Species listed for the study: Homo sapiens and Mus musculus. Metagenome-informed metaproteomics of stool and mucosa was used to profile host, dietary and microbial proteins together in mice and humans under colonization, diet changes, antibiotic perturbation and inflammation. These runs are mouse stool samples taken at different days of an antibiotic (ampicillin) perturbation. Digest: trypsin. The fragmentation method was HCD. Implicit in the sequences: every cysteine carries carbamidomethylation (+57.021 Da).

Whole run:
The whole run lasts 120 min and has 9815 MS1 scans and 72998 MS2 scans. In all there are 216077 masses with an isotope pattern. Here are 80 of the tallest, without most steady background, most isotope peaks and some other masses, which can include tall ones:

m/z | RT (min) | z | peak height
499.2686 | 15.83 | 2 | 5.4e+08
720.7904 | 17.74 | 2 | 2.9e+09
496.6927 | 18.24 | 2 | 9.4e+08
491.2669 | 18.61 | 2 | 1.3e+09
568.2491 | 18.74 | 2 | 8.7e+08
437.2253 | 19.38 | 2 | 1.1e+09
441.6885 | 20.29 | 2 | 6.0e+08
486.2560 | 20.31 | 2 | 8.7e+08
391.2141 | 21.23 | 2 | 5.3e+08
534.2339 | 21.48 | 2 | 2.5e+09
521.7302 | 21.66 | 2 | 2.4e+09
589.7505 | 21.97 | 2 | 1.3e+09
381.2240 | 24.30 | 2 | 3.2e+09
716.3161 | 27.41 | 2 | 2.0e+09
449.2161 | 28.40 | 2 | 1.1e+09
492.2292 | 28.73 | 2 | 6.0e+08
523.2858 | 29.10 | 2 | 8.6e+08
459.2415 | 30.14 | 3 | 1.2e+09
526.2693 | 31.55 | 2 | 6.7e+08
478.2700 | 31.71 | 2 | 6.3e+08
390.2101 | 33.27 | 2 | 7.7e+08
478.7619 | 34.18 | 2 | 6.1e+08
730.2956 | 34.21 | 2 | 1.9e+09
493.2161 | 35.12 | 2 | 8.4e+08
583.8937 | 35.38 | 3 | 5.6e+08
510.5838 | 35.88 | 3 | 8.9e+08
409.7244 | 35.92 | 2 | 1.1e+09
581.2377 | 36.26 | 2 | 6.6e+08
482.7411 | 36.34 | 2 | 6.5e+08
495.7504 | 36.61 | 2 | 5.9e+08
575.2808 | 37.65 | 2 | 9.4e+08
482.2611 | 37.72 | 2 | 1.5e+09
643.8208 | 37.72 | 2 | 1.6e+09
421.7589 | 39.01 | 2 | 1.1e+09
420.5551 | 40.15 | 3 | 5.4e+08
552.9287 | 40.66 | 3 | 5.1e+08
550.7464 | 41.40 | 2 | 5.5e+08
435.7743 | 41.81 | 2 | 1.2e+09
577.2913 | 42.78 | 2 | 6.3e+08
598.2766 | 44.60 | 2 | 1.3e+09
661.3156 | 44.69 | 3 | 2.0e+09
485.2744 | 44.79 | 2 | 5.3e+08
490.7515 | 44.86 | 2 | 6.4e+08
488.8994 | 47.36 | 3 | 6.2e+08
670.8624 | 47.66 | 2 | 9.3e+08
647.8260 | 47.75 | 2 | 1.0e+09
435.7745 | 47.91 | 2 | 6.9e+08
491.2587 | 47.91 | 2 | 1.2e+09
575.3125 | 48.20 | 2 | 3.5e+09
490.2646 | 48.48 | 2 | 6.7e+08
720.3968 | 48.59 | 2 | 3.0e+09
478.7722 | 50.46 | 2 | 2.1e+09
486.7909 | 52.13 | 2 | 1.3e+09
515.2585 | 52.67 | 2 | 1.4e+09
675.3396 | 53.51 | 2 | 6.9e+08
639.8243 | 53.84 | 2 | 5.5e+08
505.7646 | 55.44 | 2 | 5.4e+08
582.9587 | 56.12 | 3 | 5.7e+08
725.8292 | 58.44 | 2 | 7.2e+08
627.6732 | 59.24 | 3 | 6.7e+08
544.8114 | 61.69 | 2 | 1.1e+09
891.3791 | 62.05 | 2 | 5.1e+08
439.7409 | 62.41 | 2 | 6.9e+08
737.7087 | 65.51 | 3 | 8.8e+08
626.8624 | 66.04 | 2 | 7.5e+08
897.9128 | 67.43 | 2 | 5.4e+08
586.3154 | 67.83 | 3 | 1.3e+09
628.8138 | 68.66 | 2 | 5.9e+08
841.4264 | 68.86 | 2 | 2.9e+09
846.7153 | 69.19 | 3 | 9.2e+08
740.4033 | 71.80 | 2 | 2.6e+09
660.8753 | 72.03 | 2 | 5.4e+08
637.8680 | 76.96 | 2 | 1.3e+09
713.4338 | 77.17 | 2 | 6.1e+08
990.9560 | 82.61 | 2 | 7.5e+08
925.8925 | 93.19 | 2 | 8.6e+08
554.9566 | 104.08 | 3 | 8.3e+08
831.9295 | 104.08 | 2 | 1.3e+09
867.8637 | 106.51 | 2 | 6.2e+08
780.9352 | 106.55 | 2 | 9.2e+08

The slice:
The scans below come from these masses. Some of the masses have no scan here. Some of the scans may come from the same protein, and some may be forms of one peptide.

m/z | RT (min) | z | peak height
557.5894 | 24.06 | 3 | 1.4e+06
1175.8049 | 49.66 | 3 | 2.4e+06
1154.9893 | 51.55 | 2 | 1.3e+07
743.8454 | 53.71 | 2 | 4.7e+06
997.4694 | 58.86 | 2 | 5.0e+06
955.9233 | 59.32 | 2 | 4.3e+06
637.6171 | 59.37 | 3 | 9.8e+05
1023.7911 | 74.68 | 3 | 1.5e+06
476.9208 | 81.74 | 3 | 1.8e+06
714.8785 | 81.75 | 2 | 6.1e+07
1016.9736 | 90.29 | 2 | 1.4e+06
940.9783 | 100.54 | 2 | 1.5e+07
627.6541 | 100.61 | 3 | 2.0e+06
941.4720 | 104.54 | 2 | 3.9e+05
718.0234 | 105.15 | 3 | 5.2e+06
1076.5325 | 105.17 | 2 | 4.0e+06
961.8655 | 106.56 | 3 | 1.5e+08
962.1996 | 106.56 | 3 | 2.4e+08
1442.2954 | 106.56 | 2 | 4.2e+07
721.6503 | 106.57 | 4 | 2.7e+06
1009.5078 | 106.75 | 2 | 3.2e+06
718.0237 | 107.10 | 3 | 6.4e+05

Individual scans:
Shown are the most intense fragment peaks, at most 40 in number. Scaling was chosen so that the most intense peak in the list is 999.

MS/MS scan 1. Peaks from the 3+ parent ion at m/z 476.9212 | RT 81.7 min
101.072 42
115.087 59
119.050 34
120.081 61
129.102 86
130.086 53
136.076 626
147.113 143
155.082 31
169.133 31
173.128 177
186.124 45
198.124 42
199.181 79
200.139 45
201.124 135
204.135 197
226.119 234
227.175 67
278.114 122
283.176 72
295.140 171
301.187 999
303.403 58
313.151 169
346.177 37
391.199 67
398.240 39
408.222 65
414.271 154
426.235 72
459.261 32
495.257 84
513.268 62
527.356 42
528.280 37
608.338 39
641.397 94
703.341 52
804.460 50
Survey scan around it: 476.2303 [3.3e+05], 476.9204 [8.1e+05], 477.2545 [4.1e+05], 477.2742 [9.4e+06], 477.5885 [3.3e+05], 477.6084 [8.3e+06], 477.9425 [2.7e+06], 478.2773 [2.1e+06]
Peak assignments: 147.113 is y1 | 528.280 is y4 | 227.175 is b2 | 129.102 is y1-H2O | 130.086 is y1-NH3 | 200.139 is y2-H2O | 201.124 is y2-NH3 | 199.181 is a2 | 120.081 is imm F | 136.076 is imm Y
Match: ILLEETAMYFAK (strong, 90%)
From: Protein LEG1 homolog (Leg1, Q8C6C9, Mus musculus)
Probable second peptide in the scan: LSPQSIYNLLPGK/3 at m/z 477.27, with 204.135 is y2 | 301.187 is y3 | 414.271 is y4 | 426.235 is b4 | 513.268 is b5 | 527.356 is y5 | 641.397 is y6 | 804.460 is y7

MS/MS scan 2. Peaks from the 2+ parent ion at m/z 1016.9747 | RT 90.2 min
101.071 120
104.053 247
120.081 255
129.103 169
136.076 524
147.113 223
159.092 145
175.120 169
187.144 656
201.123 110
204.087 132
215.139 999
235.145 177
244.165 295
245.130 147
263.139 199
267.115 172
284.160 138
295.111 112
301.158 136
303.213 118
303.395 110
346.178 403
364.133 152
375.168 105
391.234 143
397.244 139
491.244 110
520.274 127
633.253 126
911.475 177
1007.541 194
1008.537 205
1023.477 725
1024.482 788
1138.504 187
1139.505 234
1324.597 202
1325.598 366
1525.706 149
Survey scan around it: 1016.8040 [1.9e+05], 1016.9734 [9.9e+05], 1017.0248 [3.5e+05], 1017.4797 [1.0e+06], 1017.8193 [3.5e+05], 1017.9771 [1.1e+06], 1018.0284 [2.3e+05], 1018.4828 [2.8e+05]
Peak assignments: 147.113 is y1 | 244.165 is y2 | 391.234 is y3 | 520.274 is y4 | 1023.477 is y8 | 1138.504 is y9 | 1324.597 is y10 | 215.139 is b2 | 346.178 is b3 | 129.103 is y1-H2O | 187.144 is a2 | 201.123 is internal SI | 245.130 is internal LM | 267.115 is internal MY-CO | 295.111 is internal MY | 375.168 is internal PNY | 633.253 is internal PNYEE | 104.053 is imm M | 120.081 is imm F | 136.076 is imm Y | 159.092 is imm W | 1024.482 is y8 M+1 | 1139.505 is y9 M+1
Match: TLMYSIWDPNYEEFPK (very strong, 99%)
From: Sodium-dependent neutral amino acid transporter B(0)AT1 (Slc6a19, Q9D687, Mus musculus)

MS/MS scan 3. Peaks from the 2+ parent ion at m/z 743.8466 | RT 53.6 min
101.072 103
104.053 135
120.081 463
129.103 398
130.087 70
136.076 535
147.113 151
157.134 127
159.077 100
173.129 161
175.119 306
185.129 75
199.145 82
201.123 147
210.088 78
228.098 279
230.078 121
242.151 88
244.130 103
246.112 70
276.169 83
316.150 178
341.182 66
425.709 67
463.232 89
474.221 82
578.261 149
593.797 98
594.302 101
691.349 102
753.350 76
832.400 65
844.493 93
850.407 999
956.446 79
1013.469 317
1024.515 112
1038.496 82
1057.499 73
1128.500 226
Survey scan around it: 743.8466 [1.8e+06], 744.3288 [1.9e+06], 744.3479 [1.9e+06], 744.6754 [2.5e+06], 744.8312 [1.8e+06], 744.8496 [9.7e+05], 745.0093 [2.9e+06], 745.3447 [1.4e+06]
Peak assignments: 175.119 is y1 | 753.350 is y7 | 850.407 is y8 | 425.709 is y8(2+) | 1013.469 is y9 | 1128.500 is y10 | 159.077 is b2 | 246.112 is b3 | 474.221 is b5 | 832.400 is y8-H2O | 228.098 is b3-H2O | 341.182 is b4-H2O | 173.129 is internal SL-CO | 201.123 is internal SL | 316.150 is internal SLD | 120.081 is imm F | 136.076 is imm Y
Match: ASSLDYPTSAFGDR (very strong, 99%)
From: Protein LEG1 homolog (Leg1, Q8C6C9, Mus musculus)

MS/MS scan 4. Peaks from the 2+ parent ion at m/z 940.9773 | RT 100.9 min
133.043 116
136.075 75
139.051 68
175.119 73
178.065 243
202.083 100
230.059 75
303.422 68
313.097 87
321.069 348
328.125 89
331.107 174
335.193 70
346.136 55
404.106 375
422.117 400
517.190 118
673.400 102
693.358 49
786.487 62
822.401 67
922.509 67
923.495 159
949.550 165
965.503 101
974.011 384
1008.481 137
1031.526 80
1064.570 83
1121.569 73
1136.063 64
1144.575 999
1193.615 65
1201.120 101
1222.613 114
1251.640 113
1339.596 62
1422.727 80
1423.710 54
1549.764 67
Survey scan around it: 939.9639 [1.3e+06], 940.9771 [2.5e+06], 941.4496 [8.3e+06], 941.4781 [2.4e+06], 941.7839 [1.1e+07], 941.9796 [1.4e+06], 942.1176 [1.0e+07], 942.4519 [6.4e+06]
Peak assignments: 335.193 is y3 | 693.358 is y6 | 822.401 is y7 | 1008.481 is y8 | 1121.569 is y9 | 1222.613 is y10 | 1422.727 is y12 | 202.083 is b2 | 346.136 is b4 | 328.125 is b4-H2O
Match: NSGSLSLTLWENLMSTK (strong, 90%)
From: Protein LEG1 homolog (Leg1, Q8C6C9, Mus musculus)
Probable second peptide in the scan: CCTLPEDQRLPCVEDYLSAILNR/3 at m/z 941.45, with 175.119 is y1 | 321.069 is b2 | 422.117 is b3 | 673.400 is y6 | 786.487 is y7 | 949.550 is y8 | 1064.570 is y9 | 1193.615 is y10 | 1549.764 is y13

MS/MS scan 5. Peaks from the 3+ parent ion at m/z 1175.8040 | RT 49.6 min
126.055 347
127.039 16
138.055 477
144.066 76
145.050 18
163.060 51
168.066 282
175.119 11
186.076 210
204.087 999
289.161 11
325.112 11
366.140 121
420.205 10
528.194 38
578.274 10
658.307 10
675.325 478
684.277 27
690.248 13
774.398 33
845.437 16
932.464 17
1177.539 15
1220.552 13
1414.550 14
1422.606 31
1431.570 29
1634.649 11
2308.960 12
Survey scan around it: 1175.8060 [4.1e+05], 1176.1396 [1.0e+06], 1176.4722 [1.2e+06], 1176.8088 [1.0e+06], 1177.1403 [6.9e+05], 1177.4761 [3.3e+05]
Peak assignments: no assignments
Match: no reliable match

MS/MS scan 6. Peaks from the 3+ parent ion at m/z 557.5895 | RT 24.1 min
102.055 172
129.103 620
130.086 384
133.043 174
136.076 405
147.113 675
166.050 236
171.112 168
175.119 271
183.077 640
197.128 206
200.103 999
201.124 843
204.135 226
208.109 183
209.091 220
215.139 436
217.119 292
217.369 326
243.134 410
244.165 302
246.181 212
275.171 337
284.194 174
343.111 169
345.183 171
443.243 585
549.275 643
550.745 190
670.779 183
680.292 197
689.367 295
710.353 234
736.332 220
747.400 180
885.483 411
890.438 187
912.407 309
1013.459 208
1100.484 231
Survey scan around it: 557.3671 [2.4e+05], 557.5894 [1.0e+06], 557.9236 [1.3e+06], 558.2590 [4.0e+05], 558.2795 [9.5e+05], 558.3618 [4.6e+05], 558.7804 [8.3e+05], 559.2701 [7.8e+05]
Peak assignments: no assignments
Match: unidentified

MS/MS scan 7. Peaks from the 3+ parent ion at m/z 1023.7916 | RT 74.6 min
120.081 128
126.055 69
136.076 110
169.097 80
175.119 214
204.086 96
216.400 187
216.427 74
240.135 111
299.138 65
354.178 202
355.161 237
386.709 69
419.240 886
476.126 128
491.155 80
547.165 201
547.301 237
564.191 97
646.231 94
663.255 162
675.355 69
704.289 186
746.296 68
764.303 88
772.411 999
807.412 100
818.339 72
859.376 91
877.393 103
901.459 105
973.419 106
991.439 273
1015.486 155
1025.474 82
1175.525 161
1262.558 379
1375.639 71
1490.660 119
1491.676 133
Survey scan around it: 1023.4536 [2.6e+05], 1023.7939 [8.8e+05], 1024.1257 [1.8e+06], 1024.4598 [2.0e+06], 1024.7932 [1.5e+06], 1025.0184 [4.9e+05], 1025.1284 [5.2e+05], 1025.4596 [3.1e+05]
Peak assignments: 175.119 is y1 | 419.240 is y3 | 547.301 is y4 | 675.355 is y6 | 772.411 is y7 | 386.709 is y7(2+) | 901.459 is y8 | 1015.486 is y9 | 1175.525 is y10 | 1262.558 is y11 | 1375.639 is y12 | 1490.660 is y13 | 564.191 is b5 | 663.255 is b6 | 764.303 is b7 | 877.393 is b8 | 991.439 is b9 | 476.126 is b4-NH3 | 547.165 is b5-NH3 | 646.231 is b6-NH3 | 746.296 is b7-H2O | 859.376 is b8-H2O | 973.419 is b9-H2O | 169.097 is internal PA | 240.135 is internal PAA | 354.178 is internal NPAA | 355.161 is internal PAAD | 491.155 is internal SCNE | 120.081 is imm F
Match: QCM(+15.99)GAVTLNPAADSFDISCNEPGAQPFR (very strong, 99%)
From: Cathelicidin antimicrobial peptide (Camp, P51437, Mus musculus)

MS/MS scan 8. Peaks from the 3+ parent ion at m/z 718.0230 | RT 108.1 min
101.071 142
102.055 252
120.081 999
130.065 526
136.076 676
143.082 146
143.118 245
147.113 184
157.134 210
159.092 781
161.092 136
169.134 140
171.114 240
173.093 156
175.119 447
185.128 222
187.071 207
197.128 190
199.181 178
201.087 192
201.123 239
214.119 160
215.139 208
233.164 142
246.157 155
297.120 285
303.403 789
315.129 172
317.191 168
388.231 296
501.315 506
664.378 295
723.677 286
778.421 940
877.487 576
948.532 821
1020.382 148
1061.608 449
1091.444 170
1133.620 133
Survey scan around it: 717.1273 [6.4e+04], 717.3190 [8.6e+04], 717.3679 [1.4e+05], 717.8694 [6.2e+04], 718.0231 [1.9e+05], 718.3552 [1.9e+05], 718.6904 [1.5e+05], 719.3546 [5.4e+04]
Peak assignments: 175.119 is y1 | 246.157 is y2 | 317.191 is y3 | 388.231 is y4 | 501.315 is y5 | 664.378 is y6 | 778.421 is y7 | 877.487 is y8 | 948.532 is y9 | 1061.608 is y10 | 201.087 is b2 | 315.129 is b3 | 1091.444 is b9 | 297.120 is b3-H2O | 102.055 is a1 | 173.093 is a2 | 143.082 is internal AA | 143.118 is internal AV-CO | 157.134 is internal AI-CO | 171.114 is internal AV | 185.128 is internal AI | 214.119 is internal VN | 120.081 is imm F | 136.076 is imm Y | 159.092 is imm W
Match: EANFEENWAIAVNYLAAAR (very strong, 99%)
From: Protein LEG1 homolog (Leg1, Q8C6C9, Mus musculus)

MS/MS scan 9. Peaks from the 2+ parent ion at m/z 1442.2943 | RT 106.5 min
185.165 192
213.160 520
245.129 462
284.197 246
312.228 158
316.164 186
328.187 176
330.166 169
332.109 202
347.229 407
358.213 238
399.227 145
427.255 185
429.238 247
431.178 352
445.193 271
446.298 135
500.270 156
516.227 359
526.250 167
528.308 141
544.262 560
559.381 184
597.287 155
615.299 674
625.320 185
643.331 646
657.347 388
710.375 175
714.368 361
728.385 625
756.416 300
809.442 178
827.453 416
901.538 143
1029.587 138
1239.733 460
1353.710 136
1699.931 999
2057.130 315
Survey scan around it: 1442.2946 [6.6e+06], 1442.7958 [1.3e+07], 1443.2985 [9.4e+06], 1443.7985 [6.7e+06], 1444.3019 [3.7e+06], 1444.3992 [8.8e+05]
Peak assignments: 347.229 is y3 | 446.298 is y4 | 559.381 is y5 | 901.538 is y8 | 1029.587 is y9 | 1239.733 is y11 | 1699.931 is y15 | 2057.130 is y18 | 213.160 is b2 | 312.228 is b3 | 427.255 is b4 | 528.308 is b5 | 643.331 is b6 | 756.416 is b7 | 827.453 is b8 | 625.320 is b6-H2O | 809.442 is b8-H2O | 185.165 is a2 | 245.129 is internal PF | 316.164 is internal APF | 328.187 is internal LVD | 330.166 is internal TDI | 332.109 is internal DTD | 358.213 is internal PFI | 429.238 is internal LVDT | 431.178 is internal VDTD | 445.193 is internal DTDI
Match: VLVDTDIAPFIPDFTPLQNEVLVSLK (very strong, 99%)
From: Protein LEG1 homolog (Leg1, Q8C6C9, Mus musculus)

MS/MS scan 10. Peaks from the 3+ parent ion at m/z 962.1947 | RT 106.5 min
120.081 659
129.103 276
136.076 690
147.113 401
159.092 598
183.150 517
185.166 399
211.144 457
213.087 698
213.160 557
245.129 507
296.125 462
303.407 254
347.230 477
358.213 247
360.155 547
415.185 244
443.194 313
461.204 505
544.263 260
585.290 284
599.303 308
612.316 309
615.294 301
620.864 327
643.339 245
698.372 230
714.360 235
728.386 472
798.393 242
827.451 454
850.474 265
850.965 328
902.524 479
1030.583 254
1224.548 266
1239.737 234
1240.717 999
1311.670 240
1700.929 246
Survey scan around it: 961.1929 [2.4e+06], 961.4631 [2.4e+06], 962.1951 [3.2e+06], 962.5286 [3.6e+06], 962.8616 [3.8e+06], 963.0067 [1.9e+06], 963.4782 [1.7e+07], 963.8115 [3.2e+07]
Compared with scan 9, the neutral mass is about 0.99 Da heavier. The peaks in common include that scan's b2, b6, b8 and y3. Moved by the same mass: scan 9's y8 to 902.524, y9 to 1030.583, y11 to 1240.717, y15 to 1700.929.
Peak assignments: 147.113 is y1 | 347.230 is y3 | 902.524 is y8 | 1030.583 is y9 | 1240.717 is y11 | 620.864 is y11(2+) | 1700.929 is y15 | 850.965 is y15(2+) | 213.160 is b2 | 643.339 is b6 | 827.451 is b8 | 129.103 is y1-H2O | 185.166 is a2 | 358.213 is internal PFI | 360.155 is internal PDF | 461.204 is internal PDFT | 120.081 is imm F
Match: VLVDTDIAPFIPDFTPLQN(+0.98)EVLVSLK (moderate, 80%)
From: Protein LEG1 homolog (Leg1, Q8C6C9, Mus musculus), if the peptide is right

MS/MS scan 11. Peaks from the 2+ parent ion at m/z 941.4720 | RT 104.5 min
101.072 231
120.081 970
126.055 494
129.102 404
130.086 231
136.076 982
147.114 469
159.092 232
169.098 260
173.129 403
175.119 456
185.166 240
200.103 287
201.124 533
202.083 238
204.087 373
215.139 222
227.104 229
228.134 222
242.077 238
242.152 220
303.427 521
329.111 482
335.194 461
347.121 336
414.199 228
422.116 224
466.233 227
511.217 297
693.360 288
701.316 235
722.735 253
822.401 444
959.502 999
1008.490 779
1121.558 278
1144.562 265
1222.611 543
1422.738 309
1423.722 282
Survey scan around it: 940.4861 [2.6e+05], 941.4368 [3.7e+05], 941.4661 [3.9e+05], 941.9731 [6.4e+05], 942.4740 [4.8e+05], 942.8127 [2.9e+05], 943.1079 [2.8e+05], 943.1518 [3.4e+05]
Against scan 4, the neutral mass is about 0.99 Da heavier. Shared peaks include scan 4's y3, y6, y7, y8, y9, y10 and y12. Moved by the same mass: that scan's b4 to 347.121.
Peak assignments: 147.114 is y1 | 335.194 is y3 | 466.233 is y4 | 693.360 is y6 | 822.401 is y7 | 1008.490 is y8 | 1121.558 is y9 | 1222.611 is y10 | 1422.738 is y12 | 347.121 is b4 | 129.102 is y1-H2O | 130.086 is y1-NH3 | 242.077 is b3-H2O | 329.111 is b4-H2O | 159.092 is imm W
Match: N(+0.98)SGSLSLTLWENLMSTK (strong, 85%)
From: Protein LEG1 homolog (Leg1, Q8C6C9, Mus musculus)

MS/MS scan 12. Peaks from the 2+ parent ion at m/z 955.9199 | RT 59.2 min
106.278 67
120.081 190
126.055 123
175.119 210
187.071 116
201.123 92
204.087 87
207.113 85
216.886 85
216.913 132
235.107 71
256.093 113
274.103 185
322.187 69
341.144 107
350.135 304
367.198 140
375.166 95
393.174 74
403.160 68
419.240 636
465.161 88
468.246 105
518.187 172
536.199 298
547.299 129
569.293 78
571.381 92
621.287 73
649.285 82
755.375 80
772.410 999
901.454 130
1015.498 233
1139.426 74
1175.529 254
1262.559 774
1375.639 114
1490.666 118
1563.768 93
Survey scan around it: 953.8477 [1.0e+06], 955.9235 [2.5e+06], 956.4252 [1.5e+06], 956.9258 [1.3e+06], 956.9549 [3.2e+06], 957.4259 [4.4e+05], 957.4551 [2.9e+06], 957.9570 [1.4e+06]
Against scan 7, the neutral mass is about 1158.53 Da lighter. Recurring here: scan 7's y4, y7, y8, y9, y10, y11, y12 and y13.
Peak assignments: 175.119 is y1 | 322.187 is y2 | 419.240 is y3 | 547.299 is y4 | 772.410 is y7 | 901.454 is y8 | 1015.498 is y9 | 1175.529 is y10 | 1262.559 is y11 | 1375.639 is y12 | 1490.666 is y13 | 187.071 is b2 | 274.103 is b3 | 536.199 is b5 | 649.285 is b6 | 1139.426 is b10 | 256.093 is b3-H2O | 403.160 is b4-H2O | 518.187 is b5-H2O | 621.287 is a6 | 201.123 is internal IS | 207.113 is internal SF-CO | 235.107 is internal SF | 341.144 is internal NEP | 350.135 is internal DSF | 465.161 is internal DSFD | 120.081 is imm F
Match: ADSFDISCNEPGAQPFR (very strong, 99%)
From: Cathelicidin antimicrobial peptide (Camp, P51437, Mus musculus)

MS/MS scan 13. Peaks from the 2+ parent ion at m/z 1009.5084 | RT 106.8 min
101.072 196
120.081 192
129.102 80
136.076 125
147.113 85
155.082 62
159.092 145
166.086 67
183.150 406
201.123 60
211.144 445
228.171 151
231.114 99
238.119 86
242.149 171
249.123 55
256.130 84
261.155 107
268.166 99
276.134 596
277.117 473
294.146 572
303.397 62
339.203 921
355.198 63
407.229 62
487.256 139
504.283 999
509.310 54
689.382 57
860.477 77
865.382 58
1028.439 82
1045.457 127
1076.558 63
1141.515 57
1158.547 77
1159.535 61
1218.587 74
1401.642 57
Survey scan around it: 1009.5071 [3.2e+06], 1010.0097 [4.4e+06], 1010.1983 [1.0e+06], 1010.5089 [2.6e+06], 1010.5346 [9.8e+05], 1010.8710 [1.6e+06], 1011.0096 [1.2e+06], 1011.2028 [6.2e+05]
Peak assignments: 166.086 is y1 | 294.146 is y2 | 407.229 is y3 | 504.283 is y4 | 860.477 is y7 | 1045.457 is b9 | 1158.547 is b10 | 1401.642 is b12 | 276.134 is y2-H2O | 277.117 is y2-NH3 | 487.256 is y4-NH3 | 1028.439 is b9-NH3 | 1141.515 is b10-NH3 | 155.082 is internal GP | 183.150 is internal LP-CO | 211.144 is internal LP | 242.149 is internal LQ | 268.166 is internal GLP | 339.203 is internal PLQ | 101.072 is imm Q | 120.081 is imm F | 136.076 is imm Y | 159.092 is imm W
Match: YGPENEQNLLWGLPLQF (strong, 90%)
From: Protein LEG1 homolog (Leg1, Q8C6C9, Mus musculus)

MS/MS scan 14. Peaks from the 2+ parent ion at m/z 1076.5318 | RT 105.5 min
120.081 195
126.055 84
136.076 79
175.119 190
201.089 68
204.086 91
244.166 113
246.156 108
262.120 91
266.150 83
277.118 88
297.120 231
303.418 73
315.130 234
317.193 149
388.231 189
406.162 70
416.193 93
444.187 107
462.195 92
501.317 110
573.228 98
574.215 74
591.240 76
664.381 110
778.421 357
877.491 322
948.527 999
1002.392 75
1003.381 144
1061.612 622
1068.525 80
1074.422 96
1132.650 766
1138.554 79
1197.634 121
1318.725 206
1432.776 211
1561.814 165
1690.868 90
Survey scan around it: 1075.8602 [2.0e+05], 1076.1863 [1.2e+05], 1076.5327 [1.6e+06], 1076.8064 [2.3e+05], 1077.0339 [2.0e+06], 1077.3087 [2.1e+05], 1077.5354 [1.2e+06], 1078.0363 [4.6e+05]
The same neutral mass as scan 8, at another charge, but 3 min earlier. Shared peaks include scan 8's y3, y4, y5, y6, y7, y8, y9 and y10.
Peak assignments: 175.119 is y1 | 246.156 is y2 | 317.193 is y3 | 388.231 is y4 | 501.317 is y5 | 664.381 is y6 | 778.421 is y7 | 877.491 is y8 | 948.527 is y9 | 1061.612 is y10 | 1132.650 is y11 | 1318.725 is y12 | 1432.776 is y13 | 1561.814 is y14 | 1690.868 is y15 | 201.089 is b2 | 315.130 is b3 | 462.195 is b4 | 591.240 is b5 | 297.120 is b3-H2O | 444.187 is b4-H2O | 573.228 is b5-H2O | 574.215 is b5-NH3 | 1002.392 is b8-H2O | 1003.381 is b8-NH3 | 1074.422 is b9-NH3 | 262.120 is internal NF | 277.118 is internal FE | 406.162 is internal FEE | 120.081 is imm F | 136.076 is imm Y
Match: EANFEENWAIAVNYLAAAR (very strong, 99%)
From: Protein LEG1 homolog (Leg1, Q8C6C9, Mus musculus)

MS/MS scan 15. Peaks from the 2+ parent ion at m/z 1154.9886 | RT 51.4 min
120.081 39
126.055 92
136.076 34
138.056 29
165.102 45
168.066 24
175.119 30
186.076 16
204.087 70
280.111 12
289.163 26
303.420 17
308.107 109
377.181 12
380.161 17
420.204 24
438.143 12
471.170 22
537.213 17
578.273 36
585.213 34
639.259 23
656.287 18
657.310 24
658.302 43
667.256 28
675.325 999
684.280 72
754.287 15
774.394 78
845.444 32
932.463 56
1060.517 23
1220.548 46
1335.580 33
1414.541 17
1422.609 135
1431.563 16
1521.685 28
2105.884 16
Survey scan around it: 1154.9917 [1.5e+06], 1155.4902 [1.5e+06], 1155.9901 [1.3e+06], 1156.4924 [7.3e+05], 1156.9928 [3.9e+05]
Peak assignments: 175.119 is y1 | 289.163 is y2 | 420.204 is y3 | 578.273 is y5 | 675.325 is y6 | 774.394 is y7 | 932.463 is y9 | 1060.517 is y10 | 1220.548 is y11 | 1335.580 is y12 | 1422.609 is y13 | 1521.685 is y14 | 308.107 is b2 | 471.170 is b3 | 657.310 is y6-H2O | 658.302 is y6-NH3 | 280.111 is a2 | 120.081 is imm F | 136.076 is imm Y
Match: FCYN(+203.08)VSDCQSAVPGTMNR (weak, 55%) or FCYNVS(+203.08)DCQSAVPGTMNR (very weak, 30%)
From: Protein LEG1 homolog (Leg1, Q8C6C9, Mus musculus)

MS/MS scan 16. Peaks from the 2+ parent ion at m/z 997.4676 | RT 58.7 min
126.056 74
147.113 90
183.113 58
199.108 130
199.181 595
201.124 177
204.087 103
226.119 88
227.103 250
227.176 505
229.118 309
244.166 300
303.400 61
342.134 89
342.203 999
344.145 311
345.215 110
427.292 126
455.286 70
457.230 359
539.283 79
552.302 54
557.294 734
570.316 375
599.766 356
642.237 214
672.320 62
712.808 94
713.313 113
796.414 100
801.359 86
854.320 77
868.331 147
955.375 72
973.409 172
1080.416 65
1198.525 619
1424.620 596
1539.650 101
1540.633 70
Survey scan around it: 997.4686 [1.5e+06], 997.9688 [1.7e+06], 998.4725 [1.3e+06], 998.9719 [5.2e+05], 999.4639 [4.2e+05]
Peak assignments: 147.113 is y1 | 244.166 is y2 | 345.215 is y3 | 557.294 is y5 | 672.320 is y6 | 801.359 is y7 | 973.409 is y9 | 1198.525 is y11 | 599.766 is y11(2+) | 1424.620 is y13 | 712.808 is y13(2+) | 1539.650 is y14 | 227.176 is b2 | 342.203 is b3 | 455.286 is b4 | 570.316 is b5 | 796.414 is b7 | 539.283 is y5-H2O | 552.302 is b5-H2O | 199.181 is a2 | 427.292 is a4 | 199.108 is internal TP | 201.124 is internal LD-CO | 226.119 is internal PQ | 227.103 is internal PE | 229.118 is internal LD | 344.145 is internal DLD | 457.230 is internal LDLD | 642.237 is internal PQGDED | 713.313 is y13(2+) M+1
Match: LLDLDPEPQGDEDPDTPK (very strong, 99%)
From: Cathelicidin antimicrobial peptide (Camp, P51437, Mus musculus)

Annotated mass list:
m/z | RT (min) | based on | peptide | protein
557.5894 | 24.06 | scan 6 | no label | -
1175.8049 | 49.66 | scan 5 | no label | -
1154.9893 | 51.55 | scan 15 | FCYN(+203.08)VSDCQSAVPGTMNR (site uncertain) | Leg1
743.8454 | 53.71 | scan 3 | ASSLDYPTSAFGDR | Leg1
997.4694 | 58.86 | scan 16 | LLDLDPEPQGDEDPDTPK | Camp
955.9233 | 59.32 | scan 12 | ADSFDISCNEPGAQPFR | Camp
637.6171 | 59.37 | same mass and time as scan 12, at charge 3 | ADSFDISCNEPGAQPFR | Camp
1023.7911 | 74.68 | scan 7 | QCM(+15.99)GAVTLNPAADSFDISCNEPGAQPFR | Camp
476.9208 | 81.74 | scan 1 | ILLEETAMYFAK | Leg1
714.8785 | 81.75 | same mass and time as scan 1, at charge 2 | ILLEETAMYFAK | Leg1
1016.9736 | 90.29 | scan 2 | TLMYSIWDPNYEEFPK | Slc6a19
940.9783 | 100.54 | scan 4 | NSGSLSLTLWENLMSTK | Leg1
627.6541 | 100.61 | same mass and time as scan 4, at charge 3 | NSGSLSLTLWENLMSTK | Leg1
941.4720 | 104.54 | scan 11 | N(+0.98)SGSLSLTLWENLMSTK | Leg1
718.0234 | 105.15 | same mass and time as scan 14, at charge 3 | EANFEENWAIAVNYLAAAR | Leg1
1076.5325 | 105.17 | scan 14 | EANFEENWAIAVNYLAAAR | Leg1
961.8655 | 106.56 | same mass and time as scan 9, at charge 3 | VLVDTDIAPFIPDFTPLQNEVLVSLK | Leg1
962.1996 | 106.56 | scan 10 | VLVDTDIAPFIPDFTPLQN(+0.98)EVLVSLK (uncertain) | Leg1, if the peptide is right
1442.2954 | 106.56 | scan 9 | VLVDTDIAPFIPDFTPLQNEVLVSLK | Leg1
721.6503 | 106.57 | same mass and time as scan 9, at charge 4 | VLVDTDIAPFIPDFTPLQNEVLVSLK | Leg1
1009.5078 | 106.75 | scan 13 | YGPENEQNLLWGLPLQF | Leg1
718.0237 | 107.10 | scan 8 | EANFEENWAIAVNYLAAAR | Leg1

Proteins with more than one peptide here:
- Scans 1, 3, 4, 8, 9, 11, 13, 14 and 15: 7 peptides of Protein LEG1 homolog (Leg1, Q8C6C9, Mus musculus). These scans cover residues 66-94, 168-185, 212-225, 233-251, 270-295 and 303-319 of its 337 residues. Scan 10 may belong here too.
- Scans 7, 12 and 16: 3 peptides of Cathelicidin antimicrobial peptide (Camp, P51437, Mus musculus). These scans cover residues 55-72 and 104-131 of its 172 residues.